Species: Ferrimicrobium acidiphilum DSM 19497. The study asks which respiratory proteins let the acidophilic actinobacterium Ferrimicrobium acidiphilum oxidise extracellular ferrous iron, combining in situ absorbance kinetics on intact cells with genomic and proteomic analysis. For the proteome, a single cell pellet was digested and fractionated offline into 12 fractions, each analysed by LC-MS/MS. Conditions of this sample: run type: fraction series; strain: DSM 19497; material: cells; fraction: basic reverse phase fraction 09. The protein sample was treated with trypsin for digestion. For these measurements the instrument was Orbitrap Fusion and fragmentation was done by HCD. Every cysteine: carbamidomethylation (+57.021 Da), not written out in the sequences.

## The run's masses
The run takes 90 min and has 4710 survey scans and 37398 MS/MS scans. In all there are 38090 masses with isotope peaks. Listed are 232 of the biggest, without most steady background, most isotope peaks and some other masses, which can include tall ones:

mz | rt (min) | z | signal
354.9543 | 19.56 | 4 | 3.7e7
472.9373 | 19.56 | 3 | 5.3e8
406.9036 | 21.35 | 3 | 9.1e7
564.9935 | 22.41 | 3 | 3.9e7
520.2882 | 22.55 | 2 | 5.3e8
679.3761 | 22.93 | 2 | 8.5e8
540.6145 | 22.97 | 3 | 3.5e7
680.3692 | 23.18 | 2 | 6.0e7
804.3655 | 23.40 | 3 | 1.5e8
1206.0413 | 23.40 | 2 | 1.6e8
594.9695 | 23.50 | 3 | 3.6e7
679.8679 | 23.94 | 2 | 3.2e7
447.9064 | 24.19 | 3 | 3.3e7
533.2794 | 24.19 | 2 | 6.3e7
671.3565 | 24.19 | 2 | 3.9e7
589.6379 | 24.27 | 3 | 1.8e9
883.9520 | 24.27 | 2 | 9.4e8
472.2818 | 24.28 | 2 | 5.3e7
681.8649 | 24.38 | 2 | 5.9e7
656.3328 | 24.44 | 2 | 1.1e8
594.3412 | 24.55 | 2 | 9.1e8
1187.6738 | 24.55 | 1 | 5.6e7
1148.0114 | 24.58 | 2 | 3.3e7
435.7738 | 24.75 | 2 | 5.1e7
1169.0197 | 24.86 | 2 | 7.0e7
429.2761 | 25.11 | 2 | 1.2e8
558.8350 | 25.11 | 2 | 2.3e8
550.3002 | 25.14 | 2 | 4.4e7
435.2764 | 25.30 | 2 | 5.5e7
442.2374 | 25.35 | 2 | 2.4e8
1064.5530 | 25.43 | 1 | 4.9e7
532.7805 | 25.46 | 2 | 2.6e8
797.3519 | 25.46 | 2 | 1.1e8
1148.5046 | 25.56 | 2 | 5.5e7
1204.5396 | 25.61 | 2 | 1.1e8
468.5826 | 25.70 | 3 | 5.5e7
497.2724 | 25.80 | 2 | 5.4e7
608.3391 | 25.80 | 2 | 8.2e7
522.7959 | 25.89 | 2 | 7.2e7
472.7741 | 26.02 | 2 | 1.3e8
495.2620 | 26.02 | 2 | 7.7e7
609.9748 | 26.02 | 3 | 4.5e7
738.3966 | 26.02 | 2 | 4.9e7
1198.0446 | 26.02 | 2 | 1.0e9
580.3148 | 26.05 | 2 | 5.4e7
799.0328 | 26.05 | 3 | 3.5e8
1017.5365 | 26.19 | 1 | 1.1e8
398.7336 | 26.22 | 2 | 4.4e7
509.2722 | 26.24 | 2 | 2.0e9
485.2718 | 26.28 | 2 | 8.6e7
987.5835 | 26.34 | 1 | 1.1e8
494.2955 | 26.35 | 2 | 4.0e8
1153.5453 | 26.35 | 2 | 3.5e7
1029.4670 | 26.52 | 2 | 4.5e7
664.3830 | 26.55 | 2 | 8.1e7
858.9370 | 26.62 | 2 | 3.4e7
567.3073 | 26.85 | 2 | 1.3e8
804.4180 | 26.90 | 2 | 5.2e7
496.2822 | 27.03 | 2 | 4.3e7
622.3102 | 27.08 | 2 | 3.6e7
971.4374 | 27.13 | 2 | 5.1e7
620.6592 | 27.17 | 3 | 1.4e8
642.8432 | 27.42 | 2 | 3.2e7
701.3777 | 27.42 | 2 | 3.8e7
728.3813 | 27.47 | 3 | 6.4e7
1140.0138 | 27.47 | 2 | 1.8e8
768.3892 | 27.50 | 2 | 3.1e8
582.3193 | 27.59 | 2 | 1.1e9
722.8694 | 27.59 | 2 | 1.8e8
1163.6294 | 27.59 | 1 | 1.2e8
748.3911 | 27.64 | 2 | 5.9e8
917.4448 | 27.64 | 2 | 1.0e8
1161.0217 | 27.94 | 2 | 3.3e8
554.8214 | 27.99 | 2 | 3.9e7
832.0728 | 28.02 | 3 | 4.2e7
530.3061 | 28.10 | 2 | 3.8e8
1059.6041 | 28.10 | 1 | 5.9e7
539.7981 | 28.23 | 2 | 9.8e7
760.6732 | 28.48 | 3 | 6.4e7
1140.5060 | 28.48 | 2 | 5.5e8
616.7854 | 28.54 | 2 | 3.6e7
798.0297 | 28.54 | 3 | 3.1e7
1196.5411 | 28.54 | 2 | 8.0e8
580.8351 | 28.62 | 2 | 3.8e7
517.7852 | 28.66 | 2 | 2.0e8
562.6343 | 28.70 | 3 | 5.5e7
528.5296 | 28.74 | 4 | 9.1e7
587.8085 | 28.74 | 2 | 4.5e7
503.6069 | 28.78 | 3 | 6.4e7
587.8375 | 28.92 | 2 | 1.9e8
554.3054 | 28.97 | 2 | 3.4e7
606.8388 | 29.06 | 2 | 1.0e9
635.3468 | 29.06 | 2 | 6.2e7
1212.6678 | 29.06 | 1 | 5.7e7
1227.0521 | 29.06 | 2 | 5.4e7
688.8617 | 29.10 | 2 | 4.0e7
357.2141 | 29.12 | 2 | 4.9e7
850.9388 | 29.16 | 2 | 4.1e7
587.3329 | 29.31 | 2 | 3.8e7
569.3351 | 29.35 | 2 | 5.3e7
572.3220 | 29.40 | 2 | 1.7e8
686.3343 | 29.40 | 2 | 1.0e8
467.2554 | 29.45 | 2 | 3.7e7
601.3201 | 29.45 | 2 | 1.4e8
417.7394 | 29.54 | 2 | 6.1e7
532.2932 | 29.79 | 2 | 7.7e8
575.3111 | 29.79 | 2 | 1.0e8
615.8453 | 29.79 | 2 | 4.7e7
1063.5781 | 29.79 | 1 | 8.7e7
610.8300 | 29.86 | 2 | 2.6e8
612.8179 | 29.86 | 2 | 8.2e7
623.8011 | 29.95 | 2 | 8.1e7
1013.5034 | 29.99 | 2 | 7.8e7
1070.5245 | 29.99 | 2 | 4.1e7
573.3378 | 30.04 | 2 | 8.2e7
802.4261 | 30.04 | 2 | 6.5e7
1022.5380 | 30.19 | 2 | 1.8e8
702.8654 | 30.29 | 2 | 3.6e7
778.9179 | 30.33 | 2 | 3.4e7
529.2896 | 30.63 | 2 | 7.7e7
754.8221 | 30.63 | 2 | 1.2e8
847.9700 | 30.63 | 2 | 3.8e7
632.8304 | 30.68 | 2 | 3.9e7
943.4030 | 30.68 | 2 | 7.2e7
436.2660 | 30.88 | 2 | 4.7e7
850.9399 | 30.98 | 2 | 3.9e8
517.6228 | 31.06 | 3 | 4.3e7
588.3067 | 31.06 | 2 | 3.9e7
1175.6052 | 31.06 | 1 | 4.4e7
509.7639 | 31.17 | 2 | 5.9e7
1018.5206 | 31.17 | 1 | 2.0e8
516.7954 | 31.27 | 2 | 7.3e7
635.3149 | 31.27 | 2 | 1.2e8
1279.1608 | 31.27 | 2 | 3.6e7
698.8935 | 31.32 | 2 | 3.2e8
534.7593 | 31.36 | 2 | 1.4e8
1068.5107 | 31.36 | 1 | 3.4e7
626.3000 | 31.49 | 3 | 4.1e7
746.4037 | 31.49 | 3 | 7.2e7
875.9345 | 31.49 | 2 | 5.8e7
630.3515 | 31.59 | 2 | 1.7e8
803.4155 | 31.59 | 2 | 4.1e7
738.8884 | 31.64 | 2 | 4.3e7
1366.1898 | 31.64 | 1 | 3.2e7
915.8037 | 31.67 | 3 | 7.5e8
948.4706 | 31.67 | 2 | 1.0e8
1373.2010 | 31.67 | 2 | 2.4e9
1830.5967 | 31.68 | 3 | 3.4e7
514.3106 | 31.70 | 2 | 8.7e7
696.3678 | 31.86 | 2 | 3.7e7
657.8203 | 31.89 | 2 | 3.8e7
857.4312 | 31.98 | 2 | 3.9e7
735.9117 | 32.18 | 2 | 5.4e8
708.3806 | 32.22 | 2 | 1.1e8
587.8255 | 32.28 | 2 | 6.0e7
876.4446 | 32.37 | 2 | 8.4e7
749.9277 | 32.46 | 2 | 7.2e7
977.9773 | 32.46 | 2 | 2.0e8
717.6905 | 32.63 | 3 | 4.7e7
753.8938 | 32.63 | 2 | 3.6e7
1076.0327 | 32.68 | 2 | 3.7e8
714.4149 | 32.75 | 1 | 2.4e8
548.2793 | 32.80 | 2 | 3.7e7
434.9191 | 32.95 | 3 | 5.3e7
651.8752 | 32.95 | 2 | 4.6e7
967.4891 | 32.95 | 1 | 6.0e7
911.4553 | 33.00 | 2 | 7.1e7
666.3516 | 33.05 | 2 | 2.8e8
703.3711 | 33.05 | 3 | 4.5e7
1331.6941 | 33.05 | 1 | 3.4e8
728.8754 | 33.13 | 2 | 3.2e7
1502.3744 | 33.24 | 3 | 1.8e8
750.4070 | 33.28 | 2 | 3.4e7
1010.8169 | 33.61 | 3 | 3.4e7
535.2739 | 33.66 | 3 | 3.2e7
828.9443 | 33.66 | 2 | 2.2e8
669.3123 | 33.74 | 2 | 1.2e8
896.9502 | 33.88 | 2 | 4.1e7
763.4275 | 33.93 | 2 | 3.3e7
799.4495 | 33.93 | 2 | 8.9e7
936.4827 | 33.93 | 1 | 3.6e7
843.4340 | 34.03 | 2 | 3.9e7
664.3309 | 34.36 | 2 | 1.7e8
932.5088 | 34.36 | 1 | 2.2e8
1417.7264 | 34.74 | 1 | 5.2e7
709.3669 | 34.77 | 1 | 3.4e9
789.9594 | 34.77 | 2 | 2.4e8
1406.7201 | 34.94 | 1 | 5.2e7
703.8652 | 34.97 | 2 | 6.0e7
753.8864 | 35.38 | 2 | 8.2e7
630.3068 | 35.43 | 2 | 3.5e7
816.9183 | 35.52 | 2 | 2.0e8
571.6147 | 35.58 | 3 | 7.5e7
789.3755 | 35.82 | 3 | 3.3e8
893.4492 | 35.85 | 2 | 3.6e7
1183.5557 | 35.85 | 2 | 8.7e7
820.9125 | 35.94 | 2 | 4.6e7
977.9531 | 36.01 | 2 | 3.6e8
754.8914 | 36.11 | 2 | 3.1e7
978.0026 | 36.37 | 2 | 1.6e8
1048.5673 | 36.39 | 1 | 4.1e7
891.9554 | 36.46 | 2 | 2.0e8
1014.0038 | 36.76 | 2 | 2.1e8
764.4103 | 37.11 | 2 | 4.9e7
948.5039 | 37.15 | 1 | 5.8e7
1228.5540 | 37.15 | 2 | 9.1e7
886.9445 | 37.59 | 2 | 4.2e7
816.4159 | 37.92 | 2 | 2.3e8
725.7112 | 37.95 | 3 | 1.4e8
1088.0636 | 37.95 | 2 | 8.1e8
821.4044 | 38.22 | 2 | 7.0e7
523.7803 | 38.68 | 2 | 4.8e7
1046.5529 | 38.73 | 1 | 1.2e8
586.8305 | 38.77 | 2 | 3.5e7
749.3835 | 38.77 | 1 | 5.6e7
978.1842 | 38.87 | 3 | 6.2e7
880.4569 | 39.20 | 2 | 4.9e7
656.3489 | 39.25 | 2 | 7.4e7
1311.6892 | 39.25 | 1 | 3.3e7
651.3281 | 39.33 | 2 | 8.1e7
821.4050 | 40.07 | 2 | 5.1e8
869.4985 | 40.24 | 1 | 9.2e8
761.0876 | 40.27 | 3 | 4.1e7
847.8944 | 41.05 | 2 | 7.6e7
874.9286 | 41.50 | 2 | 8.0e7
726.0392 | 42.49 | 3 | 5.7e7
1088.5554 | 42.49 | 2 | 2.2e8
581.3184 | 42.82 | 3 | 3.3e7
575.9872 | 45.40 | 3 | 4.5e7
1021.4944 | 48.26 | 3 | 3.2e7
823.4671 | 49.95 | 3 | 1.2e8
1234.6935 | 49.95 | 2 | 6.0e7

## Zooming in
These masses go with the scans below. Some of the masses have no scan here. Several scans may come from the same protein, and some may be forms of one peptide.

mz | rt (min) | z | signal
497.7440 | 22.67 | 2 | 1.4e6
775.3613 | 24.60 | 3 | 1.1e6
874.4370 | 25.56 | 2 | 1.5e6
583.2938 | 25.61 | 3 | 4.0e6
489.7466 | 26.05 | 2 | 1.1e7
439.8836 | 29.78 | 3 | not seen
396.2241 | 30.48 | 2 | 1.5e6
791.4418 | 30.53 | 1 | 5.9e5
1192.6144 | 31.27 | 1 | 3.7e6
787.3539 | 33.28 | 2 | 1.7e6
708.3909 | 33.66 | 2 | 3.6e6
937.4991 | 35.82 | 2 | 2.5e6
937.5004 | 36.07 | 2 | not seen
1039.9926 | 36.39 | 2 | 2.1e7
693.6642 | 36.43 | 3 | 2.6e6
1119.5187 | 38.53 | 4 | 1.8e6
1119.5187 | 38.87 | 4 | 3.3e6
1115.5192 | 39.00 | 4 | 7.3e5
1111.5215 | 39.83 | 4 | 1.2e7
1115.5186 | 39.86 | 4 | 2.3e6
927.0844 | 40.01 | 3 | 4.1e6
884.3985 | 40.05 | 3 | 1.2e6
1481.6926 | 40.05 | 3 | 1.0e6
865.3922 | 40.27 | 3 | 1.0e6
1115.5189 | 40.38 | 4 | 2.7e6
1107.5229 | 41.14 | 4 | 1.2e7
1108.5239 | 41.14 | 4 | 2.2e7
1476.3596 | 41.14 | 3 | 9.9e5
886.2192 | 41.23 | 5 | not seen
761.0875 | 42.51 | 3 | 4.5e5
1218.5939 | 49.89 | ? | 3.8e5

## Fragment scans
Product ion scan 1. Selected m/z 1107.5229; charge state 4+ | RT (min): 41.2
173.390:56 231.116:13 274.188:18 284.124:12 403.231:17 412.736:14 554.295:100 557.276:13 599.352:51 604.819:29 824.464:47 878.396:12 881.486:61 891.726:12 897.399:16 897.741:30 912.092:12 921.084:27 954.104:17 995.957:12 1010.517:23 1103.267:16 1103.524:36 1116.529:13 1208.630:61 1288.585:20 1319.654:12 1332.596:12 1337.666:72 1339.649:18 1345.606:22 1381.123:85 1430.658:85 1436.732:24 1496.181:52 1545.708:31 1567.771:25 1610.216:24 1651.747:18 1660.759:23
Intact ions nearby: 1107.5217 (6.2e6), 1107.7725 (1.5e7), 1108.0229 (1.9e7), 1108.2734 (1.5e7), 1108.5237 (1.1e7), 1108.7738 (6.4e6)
Proposed sequence: VDVGWSEAPEAHHWELFLQDNDGGAVMVETPEGPQPVEVR
Estimated confidence: fairly confident
What each peak is: 231.12: int(VM), 274.19: y2, 284.12: int(PEG), 403.23: y3, 412.74: y7++, 554.30: y10++, 557.28: b5, 599.35: y5, 604.82: y11++, 824.46: y7, 878.40: b23+++, 881.49: y8, 897.40: b24+++, 897.74: b24+++ isotope, 921.08: b25+++, 954.10: b26+++, 995.96: b17++, 1010.52: y9, 1103.27: prec-NH3++++, 1103.52: prec-NH3++++ isotope, 1116.53: b19++, 1208.63: y11, 1288.59: b22++, 1319.65: y12-H2O, 1337.67: y12, 1345.61: b24++, 1381.12: b25++, 1430.66: b26++, 1436.73: y13, 1496.18: b27++, 1545.71: b28++, 1567.77: y14, 1610.22: b29++, 1651.75: b30-H2O++, 1660.76: b30++

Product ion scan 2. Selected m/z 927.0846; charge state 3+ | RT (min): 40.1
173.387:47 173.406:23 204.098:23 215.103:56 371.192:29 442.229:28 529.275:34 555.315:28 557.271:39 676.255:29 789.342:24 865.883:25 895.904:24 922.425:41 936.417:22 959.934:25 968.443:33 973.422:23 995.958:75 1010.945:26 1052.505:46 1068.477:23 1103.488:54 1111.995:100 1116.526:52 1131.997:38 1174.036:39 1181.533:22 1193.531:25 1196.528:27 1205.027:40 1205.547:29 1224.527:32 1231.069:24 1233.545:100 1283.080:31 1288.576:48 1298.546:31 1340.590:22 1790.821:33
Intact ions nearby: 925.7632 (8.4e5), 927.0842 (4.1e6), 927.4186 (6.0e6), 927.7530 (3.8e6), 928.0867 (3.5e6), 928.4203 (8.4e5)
Against scan 1, this peptide measures about 1647.83 Da lighter. The peaks in common include scan 1's b5, b17++, b19++ and b22++.
Proposed sequence: VDVGWSEAPEAHHWELFLQDNDGGA
Estimated confidence: confident
What each peak is: 204.10: y3, 215.10: b2, 371.19: b4, 529.28: a5, 557.27: b5, 676.26: y7, 789.34: y8, 865.88: b15++, 922.43: b16++, 936.42: y9, 959.93: y17-NH3++, 968.44: y17++, 995.96: b17++, 1052.51: b18++, 1068.48: y19++, 1103.49: y20-NH3++, 1112.00: y20++, 1116.53: b19++, 1174.04: b20++, 1196.53: y21-NH3++, 1205.03: y21++, 1224.53: y22-H2O++, 1231.07: b21++, 1233.55: y22++, 1283.08: y23++, 1288.58: b22++, 1340.59: y24++

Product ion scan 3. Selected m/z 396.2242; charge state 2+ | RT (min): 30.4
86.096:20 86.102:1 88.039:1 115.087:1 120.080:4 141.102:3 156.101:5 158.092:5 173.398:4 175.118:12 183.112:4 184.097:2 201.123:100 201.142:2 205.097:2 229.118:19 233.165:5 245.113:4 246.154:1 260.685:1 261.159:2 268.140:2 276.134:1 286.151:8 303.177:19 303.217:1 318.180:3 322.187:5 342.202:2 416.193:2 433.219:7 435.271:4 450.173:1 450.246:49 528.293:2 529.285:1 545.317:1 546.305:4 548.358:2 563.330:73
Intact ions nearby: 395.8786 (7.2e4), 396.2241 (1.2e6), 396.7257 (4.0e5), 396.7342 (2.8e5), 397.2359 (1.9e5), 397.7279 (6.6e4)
Proposed sequence: DILFGAR
Estimated confidence: confident
What each peak is: 86.10: imm L/I, 88.04: a1, 120.08: imm F, 158.09: y1-NH3, 175.12: y1, 201.12: a2, 205.10: int(FG), 229.12: b2, 233.17: int(LF-CO), 246.15: y2, 261.16: int(LF), 276.13: int(FGA), 286.15: y3-NH3, 303.18: y3, 318.18: int(LFG), 342.20: b3, 433.22: y4-NH3, 450.25: y4, 546.31: y5-NH3, 563.33: y5

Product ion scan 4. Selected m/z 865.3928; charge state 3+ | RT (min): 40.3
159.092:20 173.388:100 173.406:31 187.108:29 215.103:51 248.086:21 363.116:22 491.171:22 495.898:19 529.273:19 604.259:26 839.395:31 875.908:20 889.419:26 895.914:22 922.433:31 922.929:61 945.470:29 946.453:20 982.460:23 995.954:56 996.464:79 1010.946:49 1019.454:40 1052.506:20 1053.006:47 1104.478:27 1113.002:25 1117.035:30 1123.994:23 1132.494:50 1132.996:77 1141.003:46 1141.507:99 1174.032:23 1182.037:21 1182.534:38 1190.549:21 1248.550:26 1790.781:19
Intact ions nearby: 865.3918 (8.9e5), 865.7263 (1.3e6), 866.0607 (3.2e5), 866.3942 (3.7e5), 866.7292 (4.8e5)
Compared with scan 2, this peptide measures about 185.08 Da lighter. Shared peaks include scan 2's b2, b16++, b17++, b18++ and b20++. Moved by the same mass, divided by the ion's charge: that scan's y7 to 491.17 (y4 here), y8 to 604.26 (y5 here), y17++ to 875.91 (y14++ here), y20++ to 1019.45 (y17++ here), y22++ to 1141.00 (y19++ here).
Proposed sequence: VDVGWSEAPEAHHWELFLQDND
Estimated confidence: fairly confident
What each peak is: 159.09: imm W, 187.11: a2, 215.10: b2, 248.09: y2, 363.12: y3, 491.17: y4, 604.26: y5, 875.91: y14++, 922.43: b16++, 922.93: b16++ isotope, 995.95: b17++, 996.46: b17++ isotope, 1010.95: y17-NH3++, 1019.45: y17++, 1052.51: b18++, 1053.01: b18++ isotope, 1132.49: y19-NH3++, 1133.00: y19-NH3++ isotope, 1141.00: y19++, 1141.51: b11, 1174.03: b20++, 1182.04: y20-NH3++, 1182.53: y20-NH3++ isotope, 1190.55: y20++

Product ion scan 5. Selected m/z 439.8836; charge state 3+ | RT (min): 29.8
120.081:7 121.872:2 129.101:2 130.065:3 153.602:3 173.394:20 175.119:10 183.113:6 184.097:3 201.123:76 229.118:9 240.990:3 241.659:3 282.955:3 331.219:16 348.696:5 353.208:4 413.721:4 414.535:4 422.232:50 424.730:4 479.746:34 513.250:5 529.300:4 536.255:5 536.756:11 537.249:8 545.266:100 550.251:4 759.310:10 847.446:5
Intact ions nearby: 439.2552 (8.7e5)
Proposed sequence: DLMDFHLDRR
Estimated confidence: confident
What each peak is: 120.08: imm F, 175.12: y1, 201.12: a2, 229.12: b2, 331.22: y2, 348.70: y5++, 413.72: y6-NH3++, 422.23: y6++, 479.75: y7++, 536.26: y8-H2O++, 536.76: y8-NH3++, 545.27: y8++, 759.31: b6

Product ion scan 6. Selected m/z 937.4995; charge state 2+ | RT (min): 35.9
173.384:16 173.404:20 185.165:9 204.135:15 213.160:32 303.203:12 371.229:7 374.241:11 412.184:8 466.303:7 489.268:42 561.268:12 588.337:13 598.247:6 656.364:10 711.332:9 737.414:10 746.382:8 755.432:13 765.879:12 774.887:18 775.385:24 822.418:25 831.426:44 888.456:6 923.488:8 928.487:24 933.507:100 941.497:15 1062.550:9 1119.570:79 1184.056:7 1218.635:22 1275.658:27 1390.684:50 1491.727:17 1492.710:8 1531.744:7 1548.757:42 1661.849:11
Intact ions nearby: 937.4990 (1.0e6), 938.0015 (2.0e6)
Proposed sequence: VLIGTN[Deamidated]GVGEPTFVN[Deamidated]AVGK
Estimated confidence: confident
What each peak is: 185.17: a2, 204.14: y2, 213.16: b2, 303.20: y3, 374.24: y4, 466.30: b5-H2O, 489.27: y5, 588.34: y6, 656.36: b7, 737.41: b8-H2O, 755.43: b8, 765.88: y16-H2O++, 774.89: y16++, 775.39: y16++ isotope, 822.42: y17-H2O++, 831.43: y17++, 923.49: b10-H2O, 928.49: prec-H2O++, 933.51: y9, 941.50: b10, 1062.55: y10, 1119.57: y11, 1218.64: y12, 1275.66: y13, 1390.68: y14, 1491.73: y15, 1531.74: y16-NH3, 1548.76: y16, 1661.85: y17

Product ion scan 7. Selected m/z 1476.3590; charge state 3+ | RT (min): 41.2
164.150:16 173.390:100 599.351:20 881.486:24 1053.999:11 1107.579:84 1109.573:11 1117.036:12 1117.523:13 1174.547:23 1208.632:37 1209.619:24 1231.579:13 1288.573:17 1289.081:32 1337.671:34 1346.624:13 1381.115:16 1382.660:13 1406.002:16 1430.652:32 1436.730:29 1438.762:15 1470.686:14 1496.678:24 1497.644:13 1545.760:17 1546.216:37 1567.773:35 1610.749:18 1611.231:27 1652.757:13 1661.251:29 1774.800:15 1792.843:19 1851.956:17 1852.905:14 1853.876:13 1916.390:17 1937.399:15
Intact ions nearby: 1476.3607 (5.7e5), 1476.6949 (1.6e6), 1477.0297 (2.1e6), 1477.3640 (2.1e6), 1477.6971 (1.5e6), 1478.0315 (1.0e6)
Same neutral mass as scan 1, in a different charge state and at about the same time. The peaks in common include that scan's b25++, b26++, y5, y8, y11, y12, y13 and y14.
Proposed sequence: VDVGWSEAPEAHHWELFLQDNDGGAVMVETPEGPQPVEVR
Estimated confidence: tentative
What each peak is: 599.35: y5, 881.49: y8, 1107.58: y10, 1208.63: y11, 1288.57: b22++, 1289.08: b22++ isotope, 1337.67: y12, 1381.12: b25++, 1430.65: b26++, 1436.73: y13, 1470.69: prec-NH3+++, 1567.77: y14, 1851.96: y18

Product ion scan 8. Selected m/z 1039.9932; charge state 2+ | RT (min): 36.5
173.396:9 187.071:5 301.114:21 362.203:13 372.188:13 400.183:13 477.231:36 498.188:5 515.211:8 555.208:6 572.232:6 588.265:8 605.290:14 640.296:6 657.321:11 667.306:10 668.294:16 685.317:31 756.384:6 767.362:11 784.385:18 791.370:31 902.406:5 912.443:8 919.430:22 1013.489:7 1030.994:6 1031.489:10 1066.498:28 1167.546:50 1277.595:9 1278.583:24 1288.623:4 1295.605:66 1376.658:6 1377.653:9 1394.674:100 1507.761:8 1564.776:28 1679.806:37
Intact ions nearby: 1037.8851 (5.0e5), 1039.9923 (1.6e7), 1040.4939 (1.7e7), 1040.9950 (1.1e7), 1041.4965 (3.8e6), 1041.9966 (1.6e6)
Proposed sequence: GENVDGIVQTFQWQN[Deamidated]GGTK
Estimated confidence: confident
What each peak is: 187.07: b2, 301.11: b3, 362.20: y4, 372.19: a4, 400.18: b4, 477.23: y5, 498.19: b5-NH3, 515.21: b5, 555.21: b6-NH3, 572.23: b6, 588.27: y6-NH3, 605.29: y6, 657.32: a7, 667.31: b7-H2O, 668.29: b7-NH3, 685.32: b7, 767.36: b8-NH3, 784.39: b8, 791.37: y7, 902.41: y8-NH3, 912.44: b9, 919.43: y8, 1013.49: b10, 1030.99: prec-H2O++, 1031.49: prec-NH3++, 1066.50: y9, 1167.55: y10, 1277.60: y11-H2O, 1278.58: y11-NH3, 1288.62: b12, 1295.61: y11, 1376.66: y12-H2O, 1377.65: y12-NH3, 1394.67: y12, 1507.76: y13, 1564.78: y14, 1679.81: y15

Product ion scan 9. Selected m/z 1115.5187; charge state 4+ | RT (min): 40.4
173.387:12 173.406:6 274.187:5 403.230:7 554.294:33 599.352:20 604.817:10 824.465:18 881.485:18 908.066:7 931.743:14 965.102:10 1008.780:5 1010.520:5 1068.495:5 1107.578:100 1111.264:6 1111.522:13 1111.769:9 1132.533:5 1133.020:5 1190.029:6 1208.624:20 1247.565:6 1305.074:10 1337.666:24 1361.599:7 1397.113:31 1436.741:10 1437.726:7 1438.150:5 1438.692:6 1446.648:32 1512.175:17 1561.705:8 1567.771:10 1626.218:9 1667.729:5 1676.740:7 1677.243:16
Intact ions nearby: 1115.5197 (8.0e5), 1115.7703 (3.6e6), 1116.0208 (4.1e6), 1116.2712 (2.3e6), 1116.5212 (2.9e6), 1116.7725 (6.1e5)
Proposed sequence: VDVGW[Dioxidation]SEAPEAHHWELFLQDNDGGAVMVETPEGPQPVEVR
Estimated confidence: doubtful
Alternatives: VDVGWSEAPEAHHW[Dioxidation]ELFLQDNDGGAVMVETPEGPQPVEVR (doubtful)
The doubt is over which residue is modified.
What each peak is under the best match: 274.19: y2, 403.23: y3, 554.29: y10++, 599.35: y5, 604.82: y11++, 824.47: y7, 881.49: y8, 908.07: b24+++, 931.74: b25+++, 1010.52: y9, 1068.50: b18++, 1107.58: y10, 1111.26: prec-NH3++++, 1111.52: prec-NH3++++ isotope, 1111.77: prec-NH3++++ 2nd isotope, 1132.53: b19++, 1190.03: b20++, 1208.62: y11, 1337.67: y12, 1361.60: b24++, 1397.11: b25++, 1436.74: y13, 1438.15: b26-NH3++, 1446.65: b26++, 1512.18: b27++, 1561.71: b28++, 1567.77: y14, 1626.22: b29++, 1667.73: b30-H2O++, 1676.74: b30++, 1677.24: b30++ isotope

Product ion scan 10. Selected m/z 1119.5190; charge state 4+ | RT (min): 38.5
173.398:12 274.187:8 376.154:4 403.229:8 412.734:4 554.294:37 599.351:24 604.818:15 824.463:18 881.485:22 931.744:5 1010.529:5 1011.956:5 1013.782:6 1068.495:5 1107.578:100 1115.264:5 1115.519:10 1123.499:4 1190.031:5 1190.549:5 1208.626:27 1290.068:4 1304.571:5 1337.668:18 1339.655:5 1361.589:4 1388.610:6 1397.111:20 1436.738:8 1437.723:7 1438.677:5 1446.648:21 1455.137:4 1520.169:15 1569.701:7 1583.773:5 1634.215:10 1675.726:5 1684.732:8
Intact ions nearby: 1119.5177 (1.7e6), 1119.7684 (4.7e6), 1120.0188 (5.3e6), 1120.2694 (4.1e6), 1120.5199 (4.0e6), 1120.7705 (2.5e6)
Proposed sequence: VDVGWSEAPEAHHW[Dioxidation]ELFLQDNDGGAVM[Oxidation]VETPEGPQPVEVR
Estimated confidence: doubtful
Alternatives: VDVGW[Dioxidation]SEAPEAHHWELFLQDNDGGAVM[Oxidation]VETPEGPQPVEVR (doubtful)
The doubt is over which residue is modified.
What each peak is under the best match: 274.19: y2, 376.15: int(M[Oxidation]VE), 403.23: y3, 412.73: y7++, 554.29: y10++, 599.35: y5, 604.82: y11++, 824.46: y7, 881.49: y8, 931.74: b25+++, 1010.53: y9, 1011.96: b17++, 1013.78: b27+++, 1068.50: b18++, 1107.58: y10, 1115.26: prec-NH3++++, 1115.52: prec-NH3++++ isotope, 1123.50: b30+++, 1190.03: b20++, 1208.63: y11, 1304.57: b22++, 1337.67: y12, 1361.59: b24++, 1388.61: b25-NH3++, 1397.11: b25++, 1436.74: y13, 1446.65: b26++, 1520.17: b27++, 1569.70: b28++, 1583.77: y14, 1634.22: b29++, 1675.73: b30-H2O++, 1684.73: b30++

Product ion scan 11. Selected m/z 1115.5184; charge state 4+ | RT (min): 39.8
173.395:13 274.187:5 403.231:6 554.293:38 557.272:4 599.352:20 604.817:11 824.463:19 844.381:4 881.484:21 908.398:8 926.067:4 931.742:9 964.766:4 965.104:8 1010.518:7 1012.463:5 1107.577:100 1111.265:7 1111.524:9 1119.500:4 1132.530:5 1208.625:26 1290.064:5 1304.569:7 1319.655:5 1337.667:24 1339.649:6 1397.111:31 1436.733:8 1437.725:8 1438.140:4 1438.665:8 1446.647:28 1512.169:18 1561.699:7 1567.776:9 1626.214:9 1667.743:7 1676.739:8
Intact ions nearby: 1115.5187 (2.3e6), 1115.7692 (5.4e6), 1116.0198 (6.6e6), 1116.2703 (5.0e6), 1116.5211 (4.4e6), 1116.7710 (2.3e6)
Proposed sequence: VDVGWSEAPEAHHW[Dioxidation]ELFLQDNDGGAVMVETPEGPQPVEVR
Estimated confidence: doubtful
What each peak is: 274.19: y2, 403.23: y3, 554.29: y10++, 557.27: b5, 599.35: y5, 604.82: y11++, 824.46: y7, 844.38: b8, 881.48: y8, 931.74: b25+++, 964.77: b26+++, 965.10: b26+++ isotope, 1010.52: y9, 1107.58: y10, 1111.27: prec-NH3++++, 1111.52: prec-NH3++++ isotope, 1132.53: b19++, 1208.63: y11, 1304.57: b22++, 1319.66: y12-H2O, 1337.67: y12, 1397.11: b25++, 1436.73: y13, 1437.73: y13 isotope, 1438.14: b26-NH3++, 1446.65: b26++, 1512.17: b27++, 1561.70: b28++, 1567.78: y14, 1626.21: b29++, 1667.74: b30-H2O++, 1676.74: b30++

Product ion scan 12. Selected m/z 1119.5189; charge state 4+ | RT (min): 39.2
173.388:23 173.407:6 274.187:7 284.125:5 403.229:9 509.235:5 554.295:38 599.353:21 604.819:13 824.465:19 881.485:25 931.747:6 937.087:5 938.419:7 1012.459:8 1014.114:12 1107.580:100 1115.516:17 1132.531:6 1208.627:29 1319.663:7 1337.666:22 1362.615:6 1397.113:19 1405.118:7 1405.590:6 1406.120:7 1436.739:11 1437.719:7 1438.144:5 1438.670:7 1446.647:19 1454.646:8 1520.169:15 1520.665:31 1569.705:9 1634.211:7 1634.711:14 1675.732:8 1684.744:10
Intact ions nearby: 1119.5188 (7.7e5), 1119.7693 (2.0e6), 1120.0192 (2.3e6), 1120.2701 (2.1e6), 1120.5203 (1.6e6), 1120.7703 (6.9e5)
Proposed sequence: VDVGW[Dioxidation]SEAPEAHHWELFLQDNDGGAVM[Oxidation]VETPEGPQPVEVR
Estimated confidence: doubtful
Alternatives: VDVGWSEAPEAHHW[Dioxidation]ELFLQDNDGGAVM[Oxidation]VETPEGPQPVEVR (doubtful)
The doubt is over which residue is modified.
What each peak is under the best match: 274.19: y2, 284.13: int(PEG), 403.23: y3, 509.24: int(PEGPQ), 554.30: y10++, 599.35: y5, 604.82: y11++, 824.47: y7, 881.49: y8, 931.75: b25+++, 938.42: b16++, 1107.58: y10, 1132.53: b19++, 1208.63: y11, 1319.66: y12-H2O, 1337.67: y12, 1397.11: b25++, 1436.74: y13, 1438.14: b26-NH3++, 1446.65: b26++, 1520.17: b27++, 1520.67: b27++ isotope, 1569.71: b28++, 1634.21: b29++, 1634.71: b29++ isotope, 1675.73: b30-H2O++, 1684.74: b30++

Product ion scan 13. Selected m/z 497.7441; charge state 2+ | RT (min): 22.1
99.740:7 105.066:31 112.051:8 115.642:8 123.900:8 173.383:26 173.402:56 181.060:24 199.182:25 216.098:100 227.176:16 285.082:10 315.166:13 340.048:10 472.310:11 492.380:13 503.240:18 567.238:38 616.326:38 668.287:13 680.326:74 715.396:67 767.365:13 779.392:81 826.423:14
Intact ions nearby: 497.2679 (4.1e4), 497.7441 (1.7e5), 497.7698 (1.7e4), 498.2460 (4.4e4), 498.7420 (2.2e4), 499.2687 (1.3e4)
Proposed sequence: SQVLNM[Oxidation]MR
Estimated confidence: tentative
Alternatives: SQVLNMM[Oxidation]R (tentative)
The doubt is over which residue is modified.
What each peak is under the best match: 216.10: b2, 315.17: b3, 503.24: y4-CH4SO, 567.24: y4, 616.33: y5-CH4SO, 680.33: y5, 715.40: y6-CH4SO, 779.39: y6

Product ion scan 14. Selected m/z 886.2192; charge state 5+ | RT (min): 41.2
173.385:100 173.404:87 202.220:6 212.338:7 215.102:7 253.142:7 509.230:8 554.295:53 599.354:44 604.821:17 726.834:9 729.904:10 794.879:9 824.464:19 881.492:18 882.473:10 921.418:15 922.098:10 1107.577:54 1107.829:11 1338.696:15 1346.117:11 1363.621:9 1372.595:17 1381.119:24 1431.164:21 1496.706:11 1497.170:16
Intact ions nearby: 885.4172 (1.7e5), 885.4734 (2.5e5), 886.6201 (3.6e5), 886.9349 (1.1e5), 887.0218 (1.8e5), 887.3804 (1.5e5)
The same neutral mass as scan 1, in a different charge state and at about the same time. The peaks in common include scan 1's b25++, y5, y7, y8, y10++ and y11++.
Proposed sequence: VDVGWSEAPEAHHWELFLQDNDGGAVMVETPEGPQPVEVR
Estimated confidence: tentative
What each peak is: 215.10: b2, 554.30: y10++, 599.35: y5, 604.82: y11++, 824.46: y7, 881.49: y8, 1107.58: y10, 1372.60: b25-NH3++, 1381.12: b25++

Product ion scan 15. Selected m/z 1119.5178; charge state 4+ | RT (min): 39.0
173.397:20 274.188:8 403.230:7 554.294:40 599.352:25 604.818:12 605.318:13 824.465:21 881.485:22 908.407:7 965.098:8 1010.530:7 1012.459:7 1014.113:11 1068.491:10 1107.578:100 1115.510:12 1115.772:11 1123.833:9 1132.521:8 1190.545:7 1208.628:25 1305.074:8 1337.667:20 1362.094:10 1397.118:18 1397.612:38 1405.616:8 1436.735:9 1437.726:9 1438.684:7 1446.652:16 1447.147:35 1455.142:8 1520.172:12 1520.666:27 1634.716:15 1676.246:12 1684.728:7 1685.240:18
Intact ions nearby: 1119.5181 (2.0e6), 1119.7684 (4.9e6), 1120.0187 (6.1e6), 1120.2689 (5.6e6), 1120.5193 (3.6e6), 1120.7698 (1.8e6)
Proposed sequence: VDVGWSEAPEAHHW[Dioxidation]ELFLQDNDGGAVM[Oxidation]VETPEGPQPVEVR
Estimated confidence: doubtful
Alternatives: VDVGW[Dioxidation]SEAPEAHHWELFLQDNDGGAVM[Oxidation]VETPEGPQPVEVR (doubtful)
The doubt is over which residue is modified.
What each peak is under the best match: 274.19: y2, 403.23: y3, 554.29: y10++, 599.35: y5, 604.82: y11++, 605.32: y11++ isotope, 824.47: y7, 881.49: y8, 1010.53: y9, 1068.49: b18++, 1107.58: y10, 1132.52: b19++, 1208.63: y11, 1337.67: y12, 1397.12: b25++, 1397.61: b13-H2O, 1436.74: y13, 1437.73: y13 isotope, 1446.65: b26++, 1447.15: b26++ isotope, 1520.17: b27++, 1520.67: b27++ isotope, 1676.25: b30-NH3++, 1684.73: b30++, 1685.24: b30++ isotope

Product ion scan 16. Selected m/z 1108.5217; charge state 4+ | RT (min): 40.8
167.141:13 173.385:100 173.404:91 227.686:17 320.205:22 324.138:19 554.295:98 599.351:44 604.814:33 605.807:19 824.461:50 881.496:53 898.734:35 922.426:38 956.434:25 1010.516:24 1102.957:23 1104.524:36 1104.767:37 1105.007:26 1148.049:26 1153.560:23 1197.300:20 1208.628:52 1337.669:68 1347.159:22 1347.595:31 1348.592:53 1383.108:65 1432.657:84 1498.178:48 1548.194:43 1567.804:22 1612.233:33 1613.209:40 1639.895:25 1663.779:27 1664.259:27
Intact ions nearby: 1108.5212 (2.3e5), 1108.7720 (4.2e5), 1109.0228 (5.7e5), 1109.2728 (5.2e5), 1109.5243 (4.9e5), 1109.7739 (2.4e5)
Proposed sequence: unknown

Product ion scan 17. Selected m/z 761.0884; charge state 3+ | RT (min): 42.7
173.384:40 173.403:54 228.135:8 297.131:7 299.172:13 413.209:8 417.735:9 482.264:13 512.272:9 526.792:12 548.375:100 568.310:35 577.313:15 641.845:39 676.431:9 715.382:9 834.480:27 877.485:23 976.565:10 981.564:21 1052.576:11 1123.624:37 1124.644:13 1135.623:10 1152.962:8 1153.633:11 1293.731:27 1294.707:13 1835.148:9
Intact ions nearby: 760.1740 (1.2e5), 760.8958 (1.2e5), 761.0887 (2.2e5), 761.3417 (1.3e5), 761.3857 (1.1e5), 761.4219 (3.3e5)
Proposed sequence: unknown

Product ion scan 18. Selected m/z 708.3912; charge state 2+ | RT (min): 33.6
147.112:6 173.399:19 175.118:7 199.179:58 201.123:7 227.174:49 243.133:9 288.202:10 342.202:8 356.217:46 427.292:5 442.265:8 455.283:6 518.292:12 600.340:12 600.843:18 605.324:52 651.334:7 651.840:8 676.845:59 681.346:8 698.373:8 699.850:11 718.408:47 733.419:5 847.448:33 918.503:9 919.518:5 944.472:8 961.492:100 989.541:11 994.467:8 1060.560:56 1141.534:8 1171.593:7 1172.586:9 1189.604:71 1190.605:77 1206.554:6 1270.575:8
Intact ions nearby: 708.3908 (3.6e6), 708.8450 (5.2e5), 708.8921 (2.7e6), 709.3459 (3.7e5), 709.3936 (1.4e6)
Proposed sequence: LLEVNELSTEIR
Estimated confidence: confident
What each peak is: 175.12: y1, 199.18: a2, 201.12: int(LS), 227.17: b2, 243.13: int(LE), 288.20: y2, 342.20: int(LEV), 356.22: b3, 427.29: a4, 455.28: b4, 518.29: y4, 605.32: y5, 651.84: y11++, 681.35: b6-NH3, 698.37: b6, 718.41: y6, 847.45: y7, 944.47: y8-NH3, 961.49: y8, 1060.56: y9, 1171.59: y10-H2O, 1172.59: y10-NH3, 1189.60: y10, 1190.61: y10 isotope

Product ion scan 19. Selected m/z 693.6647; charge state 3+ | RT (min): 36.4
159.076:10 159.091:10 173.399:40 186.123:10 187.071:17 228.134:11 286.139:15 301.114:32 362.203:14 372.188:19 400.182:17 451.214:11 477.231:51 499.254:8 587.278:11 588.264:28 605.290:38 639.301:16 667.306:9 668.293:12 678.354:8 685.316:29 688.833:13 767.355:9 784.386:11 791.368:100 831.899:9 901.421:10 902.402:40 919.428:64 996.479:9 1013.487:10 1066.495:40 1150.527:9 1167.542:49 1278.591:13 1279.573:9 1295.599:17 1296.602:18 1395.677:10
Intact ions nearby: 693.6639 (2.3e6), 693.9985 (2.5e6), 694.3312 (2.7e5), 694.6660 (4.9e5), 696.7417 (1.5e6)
Same neutral mass as scan 8, in a different charge state and at about the same time. The peaks in common include scan 8's y4, y5, y6, y7, y8, y9, y10 and y11.
Proposed sequence: GENVDGIVQTFQWQN[Deamidated]GGTK
Estimated confidence: confident
What each peak is: 159.08: a2, 159.09: imm W, 187.07: b2, 228.13: int(VQ), 286.14: int(DGI), 301.11: b3, 362.20: y4, 372.19: a4, 400.18: b4, 451.21: y8-H2O++, 477.23: y5, 587.28: y6-H2O, 588.26: y6-NH3, 605.29: y6, 639.30: y11-H2O++, 667.31: b7-H2O, 668.29: b7-NH3, 685.32: b7, 688.83: y12-H2O++, 767.36: b8-NH3, 784.39: b8, 791.37: y7, 831.90: y15-NH3++, 901.42: y8-H2O, 902.40: y8-NH3, 919.43: y8, 1013.49: b10, 1066.50: y9, 1150.53: y10-NH3, 1167.54: y10, 1295.60: y11, 1296.60: y11 isotope

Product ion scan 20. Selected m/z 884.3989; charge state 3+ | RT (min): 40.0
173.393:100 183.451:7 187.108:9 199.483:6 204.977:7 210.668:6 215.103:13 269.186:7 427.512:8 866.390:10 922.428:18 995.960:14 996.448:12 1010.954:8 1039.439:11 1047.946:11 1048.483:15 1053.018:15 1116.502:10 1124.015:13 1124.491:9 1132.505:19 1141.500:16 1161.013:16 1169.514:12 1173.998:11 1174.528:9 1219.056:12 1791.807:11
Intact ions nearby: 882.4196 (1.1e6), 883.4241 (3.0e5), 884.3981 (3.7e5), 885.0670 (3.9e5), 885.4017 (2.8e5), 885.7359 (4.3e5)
Relative to scan 4, the neutral mass is about 57.02 Da heavier. Recurring here: scan 4's b2, b11, b16++ and b17++. Moved by the same mass, divided by the ion's charge: that scan's y17++ to 1047.95 (y18++ here), y19++ to 1169.51 (y20++ here), y20++ to 1219.06 (y21++ here).
Proposed sequence: VDVGWSEAPEAHHWELFLQDNDG
Estimated confidence: fairly confident
What each peak is: 187.11: a2, 215.10: b2, 922.43: b16++, 995.96: b17++, 1039.44: y18-NH3++, 1047.95: y18++, 1132.51: y19-NH3++, 1141.50: b11, 1161.01: y20-NH3++, 1169.51: y20++, 1219.06: y21++

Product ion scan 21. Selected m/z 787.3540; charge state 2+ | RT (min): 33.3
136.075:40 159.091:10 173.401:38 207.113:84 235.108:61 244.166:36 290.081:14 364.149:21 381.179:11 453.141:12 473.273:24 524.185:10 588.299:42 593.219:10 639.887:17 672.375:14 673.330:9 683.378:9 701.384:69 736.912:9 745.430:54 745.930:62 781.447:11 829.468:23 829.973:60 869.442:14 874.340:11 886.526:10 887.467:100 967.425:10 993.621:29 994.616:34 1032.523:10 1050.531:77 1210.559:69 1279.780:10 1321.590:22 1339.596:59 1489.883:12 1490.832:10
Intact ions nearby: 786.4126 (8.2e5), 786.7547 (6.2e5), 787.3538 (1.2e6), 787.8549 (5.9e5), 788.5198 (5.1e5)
Proposed sequence: AYECYWLDAGTPK
Estimated confidence: confident
What each peak is: 136.08: imm Y, 159.09: imm W, 207.11: a2, 235.11: b2, 244.17: y2, 290.08: int(EC), 364.15: b3, 453.14: int(YEC), 473.27: y5, 524.19: b4, 588.30: y6, 683.38: y7-H2O, 701.38: y7, 869.44: y8-H2O, 887.47: y8, 1032.52: y9-H2O, 1050.53: y9, 1210.56: y10, 1321.59: y11-H2O, 1339.60: y11

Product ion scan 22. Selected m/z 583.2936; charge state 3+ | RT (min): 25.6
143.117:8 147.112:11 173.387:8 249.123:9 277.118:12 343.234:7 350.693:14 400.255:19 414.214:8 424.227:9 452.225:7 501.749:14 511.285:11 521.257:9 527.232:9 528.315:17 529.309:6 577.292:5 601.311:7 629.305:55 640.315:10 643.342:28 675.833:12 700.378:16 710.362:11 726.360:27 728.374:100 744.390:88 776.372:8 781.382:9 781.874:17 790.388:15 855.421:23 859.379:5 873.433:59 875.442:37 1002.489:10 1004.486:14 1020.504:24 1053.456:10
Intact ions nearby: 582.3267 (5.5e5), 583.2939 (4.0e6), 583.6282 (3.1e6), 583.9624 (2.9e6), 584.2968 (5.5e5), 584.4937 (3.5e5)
Proposed sequence: YLHSGAVFQ[Deamidated]TDQGPVK
Estimated confidence: confident
What each peak is: 147.11: y1, 249.12: int(FQ[Deamidated]-CO), 277.12: int(FQ[Deamidated]), 343.23: y3, 400.26: y4, 414.21: b3, 501.75: y9-H2O++, 511.29: y5-NH3, 528.32: y5, 577.29: prec-H2O+++, 601.31: a6, 629.31: b6, 643.34: y6, 700.38: a7, 710.36: b7-H2O, 728.37: b7, 744.39: y7, 855.42: y8-H2O, 873.43: y8, 875.44: b8, 1002.49: y9-H2O, 1004.49: b9, 1020.50: y9

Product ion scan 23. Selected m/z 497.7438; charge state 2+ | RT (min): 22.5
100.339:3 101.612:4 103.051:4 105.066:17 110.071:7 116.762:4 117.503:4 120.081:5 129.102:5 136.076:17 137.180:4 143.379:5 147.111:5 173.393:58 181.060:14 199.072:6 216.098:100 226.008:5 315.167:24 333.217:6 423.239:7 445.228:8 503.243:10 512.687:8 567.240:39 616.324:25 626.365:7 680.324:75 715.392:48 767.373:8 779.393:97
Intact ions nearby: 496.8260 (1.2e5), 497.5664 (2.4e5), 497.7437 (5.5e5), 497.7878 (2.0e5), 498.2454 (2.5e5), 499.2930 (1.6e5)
Proposed sequence: SQVLNMM[Oxidation]R
Estimated confidence: tentative
Alternatives: SQVLNM[Oxidation]MR (tentative)
The doubt is over which residue is modified.
What each peak is under the best match: 199.07: b2-NH3, 216.10: b2, 315.17: b3, 503.24: y4-CH4SO, 567.24: y4, 616.32: y5-CH4SO, 680.32: y5, 715.39: y6-CH4SO, 779.39: y6

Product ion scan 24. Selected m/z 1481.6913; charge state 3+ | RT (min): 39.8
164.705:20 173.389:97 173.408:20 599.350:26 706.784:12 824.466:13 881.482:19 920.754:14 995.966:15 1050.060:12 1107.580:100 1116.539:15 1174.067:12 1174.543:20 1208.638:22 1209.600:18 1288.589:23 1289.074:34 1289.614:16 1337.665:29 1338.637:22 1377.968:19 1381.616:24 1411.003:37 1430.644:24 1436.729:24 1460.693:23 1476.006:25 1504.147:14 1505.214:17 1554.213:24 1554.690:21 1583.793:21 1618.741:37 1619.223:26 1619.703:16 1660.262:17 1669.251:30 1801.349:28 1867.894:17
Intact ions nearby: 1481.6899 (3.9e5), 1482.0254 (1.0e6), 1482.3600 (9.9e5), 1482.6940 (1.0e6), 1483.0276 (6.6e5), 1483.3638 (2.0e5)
Against scan 1, this peptide measures about 15.99 Da heavier. Shared peaks include that scan's b22++, b26++, y5, y7, y8, y11, y12 and y13. Moved by the same mass, divided by the ion's charge: scan 1's b27++ to 1504.15, y14 to 1583.79.
Proposed sequence: VDVGWSEAPEAHHWELFLQDNDGGAVM[Oxidation]VETPEGPQPVEVR
Estimated confidence: fairly confident
What each peak is: 599.35: y5, 824.47: y7, 881.48: y8, 995.97: b17++, 1107.58: y10, 1116.54: b19++, 1208.64: y11, 1288.59: b22++, 1337.67: y12, 1430.64: b26++, 1436.73: y13, 1476.01: prec-NH3+++, 1504.15: b27++, 1583.79: y14, 1660.26: b30-NH3++, 1867.89: y18

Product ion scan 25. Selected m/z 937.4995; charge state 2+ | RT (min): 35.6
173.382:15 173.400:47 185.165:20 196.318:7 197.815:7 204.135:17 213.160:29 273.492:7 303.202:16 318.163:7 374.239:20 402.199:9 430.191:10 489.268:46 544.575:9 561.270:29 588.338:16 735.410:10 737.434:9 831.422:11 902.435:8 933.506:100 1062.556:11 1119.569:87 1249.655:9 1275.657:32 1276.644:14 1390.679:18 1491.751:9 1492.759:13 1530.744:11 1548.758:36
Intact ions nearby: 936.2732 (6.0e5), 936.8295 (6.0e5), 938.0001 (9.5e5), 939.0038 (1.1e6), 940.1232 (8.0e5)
Same precursor as scan 6 and at about the same time. The peaks in common include that scan's y9, y10, y11, y13, y14, y15, y16 and y17++.
Proposed sequence: VLIGTN[Deamidated]GVGEPTFVN[Deamidated]AVGK
Estimated confidence: fairly confident
What each peak is: 185.17: a2, 204.14: y2, 213.16: b2, 303.20: y3, 374.24: y4, 489.27: y5, 588.34: y6, 735.41: y7, 831.42: y17++, 933.51: y9, 1062.56: y10, 1119.57: y11, 1275.66: y13, 1390.68: y14, 1491.75: y15, 1492.76: y15 isotope, 1530.74: y16-H2O, 1548.76: y16

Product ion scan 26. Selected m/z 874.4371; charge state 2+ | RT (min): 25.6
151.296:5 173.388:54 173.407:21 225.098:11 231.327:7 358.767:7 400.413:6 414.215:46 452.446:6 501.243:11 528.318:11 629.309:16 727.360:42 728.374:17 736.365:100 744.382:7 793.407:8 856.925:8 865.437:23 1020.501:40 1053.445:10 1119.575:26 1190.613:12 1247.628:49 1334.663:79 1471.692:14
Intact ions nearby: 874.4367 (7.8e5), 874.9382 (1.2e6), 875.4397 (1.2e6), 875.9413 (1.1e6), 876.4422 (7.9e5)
Same neutral mass as scan 22, at another charge and at about the same time. The peaks in common include scan 22's b3, b6, b7, y5, y7 and y9.
Proposed sequence: YLHSGAVFQ[Deamidated]TDQGPVK
Estimated confidence: fairly confident
What each peak is: 225.10: int(HS), 414.22: b3, 501.24: b4, 528.32: y5, 629.31: b6, 727.36: y7-NH3, 728.37: b7, 736.37: y14++, 744.38: y7, 865.44: prec-H2O++, 1020.50: y9, 1119.58: y10, 1190.61: y11, 1247.63: y12, 1334.66: y13, 1471.69: y14

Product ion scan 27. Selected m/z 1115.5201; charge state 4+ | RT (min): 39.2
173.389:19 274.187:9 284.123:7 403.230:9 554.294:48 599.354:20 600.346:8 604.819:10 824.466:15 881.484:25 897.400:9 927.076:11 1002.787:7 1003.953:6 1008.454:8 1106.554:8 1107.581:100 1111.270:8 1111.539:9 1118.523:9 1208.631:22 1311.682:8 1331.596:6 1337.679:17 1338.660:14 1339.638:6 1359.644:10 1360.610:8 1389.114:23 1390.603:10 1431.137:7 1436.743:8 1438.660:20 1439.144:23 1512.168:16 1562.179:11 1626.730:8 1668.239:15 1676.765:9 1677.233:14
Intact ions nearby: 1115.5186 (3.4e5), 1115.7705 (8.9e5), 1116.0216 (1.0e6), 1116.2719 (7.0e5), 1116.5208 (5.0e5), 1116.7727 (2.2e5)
Proposed sequence: VDVGW[Oxidation]SEAPEAHHWELFLQDNDGGAVM[Oxidation]VETPEGPQPVEVR
Estimated confidence: doubtful
Alternatives: VDVGWSEAPEAHHW[Oxidation]ELFLQDNDGGAVM[Oxidation]VETPEGPQPVEVR (doubtful)
The doubt is over which residue is modified.
What each peak is under the best match: 274.19: y2, 284.12: int(PEG), 403.23: y3, 554.29: y10++, 599.35: y5, 604.82: y11++, 824.47: y7, 881.48: y8, 1003.95: b17++, 1008.45: b27+++, 1107.58: y10, 1111.27: prec-NH3++++, 1208.63: y11, 1337.68: y12, 1389.11: b25++, 1436.74: y13, 1438.66: b26++, 1512.17: b27++, 1668.24: b30-NH3++, 1676.77: b30++

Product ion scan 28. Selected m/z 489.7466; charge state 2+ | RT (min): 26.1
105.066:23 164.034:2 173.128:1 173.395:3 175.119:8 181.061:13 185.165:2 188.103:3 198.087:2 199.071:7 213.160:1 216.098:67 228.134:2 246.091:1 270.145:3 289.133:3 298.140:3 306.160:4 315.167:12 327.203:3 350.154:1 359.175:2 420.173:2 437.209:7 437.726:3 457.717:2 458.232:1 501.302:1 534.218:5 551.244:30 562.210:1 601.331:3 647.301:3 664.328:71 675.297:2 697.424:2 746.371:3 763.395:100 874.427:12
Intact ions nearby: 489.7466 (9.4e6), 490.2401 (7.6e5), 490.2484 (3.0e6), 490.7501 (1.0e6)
Proposed sequence: SQVLNMMR
Estimated confidence: confident
What each peak is: 175.12: y1, 185.17: int(VL-CO), 188.10: a2, 198.09: b2-H2O, 199.07: b2-NH3, 213.16: int(VL), 216.10: b2, 228.13: int(QV), 246.09: int(NM), 289.13: y2-NH3, 298.14: b3-NH3, 306.16: y2, 315.17: b3, 327.20: int(VLN), 359.18: int(LNM), 420.17: y3-NH3, 534.22: y4-NH3, 551.24: y4, 647.30: y5-NH3, 664.33: y5, 746.37: y6-NH3, 763.40: y6, 874.43: y7-NH3

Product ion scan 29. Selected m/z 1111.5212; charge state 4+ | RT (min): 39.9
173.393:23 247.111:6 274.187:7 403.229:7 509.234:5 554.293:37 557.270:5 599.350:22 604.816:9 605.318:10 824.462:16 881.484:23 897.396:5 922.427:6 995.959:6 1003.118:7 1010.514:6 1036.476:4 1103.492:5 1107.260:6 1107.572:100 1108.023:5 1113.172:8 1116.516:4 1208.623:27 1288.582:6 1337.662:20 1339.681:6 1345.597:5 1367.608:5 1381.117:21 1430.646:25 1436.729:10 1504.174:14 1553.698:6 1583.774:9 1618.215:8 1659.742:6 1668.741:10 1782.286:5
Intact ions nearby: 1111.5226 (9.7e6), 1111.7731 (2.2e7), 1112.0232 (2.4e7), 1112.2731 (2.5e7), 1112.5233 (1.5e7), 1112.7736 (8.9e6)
Same neutral mass as scan 24, at another charge and at about the same time. Shared peaks include scan 24's y5, y7, y8, y10, y11, y12, y13 and y14.
Proposed sequence: VDVGWSEAPEAHHWELFLQDNDGGAVM[Oxidation]VETPEGPQPVEVR
Estimated confidence: fairly confident
What each peak is: 247.11: int(VM[Oxidation]), 274.19: y2, 403.23: y3, 509.23: int(PEGPQ), 554.29: y10++, 557.27: b5, 599.35: y5, 604.82: y11++, 605.32: y11++ isotope, 824.46: y7, 881.48: y8, 897.40: b24+++, 922.43: b16++, 995.96: b17++, 1003.12: b27+++, 1010.51: y9, 1107.26: prec-NH3++++, 1107.57: y10, 1108.02: b19-NH3++, 1116.52: b19++, 1208.62: y11, 1288.58: b22++, 1337.66: y12, 1345.60: b24++, 1381.12: b25++, 1430.65: b26++, 1436.73: y13, 1504.17: b27++, 1553.70: b28++, 1583.77: y14, 1618.22: b29++, 1659.74: b30-H2O++, 1668.74: b30++

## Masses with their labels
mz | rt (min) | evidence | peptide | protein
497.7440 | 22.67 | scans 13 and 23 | SQVLNM[Oxidation]MR (site uncertain) | gsiA1
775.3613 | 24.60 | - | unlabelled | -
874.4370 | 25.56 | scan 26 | YLHSGAVFQ[Deamidated]TDQGPVK | Leucine-binding protein domain-containing protein (A0A0D8FYA6)
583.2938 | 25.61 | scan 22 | YLHSGAVFQ[Deamidated]TDQGPVK | Leucine-binding protein domain-containing protein (A0A0D8FYA6)
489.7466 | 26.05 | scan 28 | SQVLNMMR | gsiA1
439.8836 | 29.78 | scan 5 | DLMDFHLDRR | hddC1
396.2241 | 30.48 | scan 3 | DILFGAR | hddC1
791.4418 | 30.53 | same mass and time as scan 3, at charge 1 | DILFGAR | hddC1
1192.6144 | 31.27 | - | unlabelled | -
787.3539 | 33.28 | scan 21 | AYECYWLDAGTPK | hddC1
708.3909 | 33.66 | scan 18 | LLEVNELSTEIR | gsiA1
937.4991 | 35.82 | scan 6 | VLIGTN[Deamidated]GVGEPTFVN[Deamidated]AVGK | Leucine-binding protein domain-containing protein (A0A0D8FYA6)
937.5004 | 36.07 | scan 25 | VLIGTN[Deamidated]GVGEPTFVN[Deamidated]AVGK | Leucine-binding protein domain-containing protein (A0A0D8FYA6)
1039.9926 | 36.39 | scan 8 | GENVDGIVQTFQWQN[Deamidated]GGTK | Leucine-binding protein domain-containing protein (A0A0D8FYA6)
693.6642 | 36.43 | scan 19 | GENVDGIVQTFQWQN[Deamidated]GGTK | Leucine-binding protein domain-containing protein (A0A0D8FYA6)
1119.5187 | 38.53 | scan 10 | VDVGWSEAPEAHHW[Dioxidation]ELFLQDNDGGAVM[Oxidation]VETPEGPQPVEVR (only a guess) | Uncharacterized protein (A0A0D8FYK0), if the peptide is right
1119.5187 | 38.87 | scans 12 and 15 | VDVGW[Dioxidation]SEAPEAHHWELFLQDNDGGAVM[Oxidation]VETPEGPQPVEVR (only a guess) | Uncharacterized protein (A0A0D8FYK0), if the peptide is right
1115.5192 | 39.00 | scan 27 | VDVGW[Oxidation]SEAPEAHHWELFLQDNDGGAVM[Oxidation]VETPEGPQPVEVR (only a guess) | Uncharacterized protein (A0A0D8FYK0), if the peptide is right
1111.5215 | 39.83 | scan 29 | VDVGWSEAPEAHHWELFLQDNDGGAVM[Oxidation]VETPEGPQPVEVR | Uncharacterized protein (A0A0D8FYK0)
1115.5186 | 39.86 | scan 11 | VDVGWSEAPEAHHW[Dioxidation]ELFLQDNDGGAVMVETPEGPQPVEVR (only a guess) | Uncharacterized protein (A0A0D8FYK0), if the peptide is right
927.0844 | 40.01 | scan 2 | VDVGWSEAPEAHHWELFLQDNDGGA | Uncharacterized protein (A0A0D8FYK0)
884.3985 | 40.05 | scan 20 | VDVGWSEAPEAHHWELFLQDNDG | Uncharacterized protein (A0A0D8FYK0)
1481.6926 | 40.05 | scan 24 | VDVGWSEAPEAHHWELFLQDNDGGAVM[Oxidation]VETPEGPQPVEVR | Uncharacterized protein (A0A0D8FYK0)
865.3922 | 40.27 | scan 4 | VDVGWSEAPEAHHWELFLQDND | Uncharacterized protein (A0A0D8FYK0)
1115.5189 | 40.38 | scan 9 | VDVGW[Dioxidation]SEAPEAHHWELFLQDNDGGAVMVETPEGPQPVEVR (only a guess) | Uncharacterized protein (A0A0D8FYK0), if the peptide is right
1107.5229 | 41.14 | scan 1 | VDVGWSEAPEAHHWELFLQDNDGGAVMVETPEGPQPVEVR | Uncharacterized protein (A0A0D8FYK0)
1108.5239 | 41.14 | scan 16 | unlabelled | -
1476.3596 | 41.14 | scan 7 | VDVGWSEAPEAHHWELFLQDNDGGAVMVETPEGPQPVEVR (uncertain) | Uncharacterized protein (A0A0D8FYK0), if the peptide is right
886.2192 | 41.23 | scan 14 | VDVGWSEAPEAHHWELFLQDNDGGAVMVETPEGPQPVEVR (uncertain) | Uncharacterized protein (A0A0D8FYK0), if the peptide is right
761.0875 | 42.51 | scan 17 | unlabelled | -
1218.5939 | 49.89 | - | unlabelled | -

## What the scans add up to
- Scans 1, 2, 4, 20, 24 and 29: 4 peptides of Uncharacterized protein (FEAC_01460, A0A0D8FYK0). These scans cover residues 15-54 of its 134 residues. Scans 7, 9, 10, 11, 12, 14, 15 and 27 may belong here too.
- Scans 3, 5 and 21: 3 peptides of D-glycero-alpha-D-manno-heptose 1-phosphate guanylyltransferase (hddC1, A0A0D8FY61). These scans cover residues 117-126, 211-223 and 231-237 of its 351 residues.
- Scans 6, 8, 19, 22, 25 and 26: 3 peptides of Leucine-binding protein domain-containing protein (FEAC_09740, A0A0D8FYA6). These scans cover residues 279-297, 368-383 and 388-406 of its 428 residues.
- Scans 13, 18, 23 and 28: 2 peptides of Glutathione import ATP-binding protein GsiA (gsiA1, A0A0D8FYT6). These scans cover residues 4-15 and 531-538 of its 682 residues.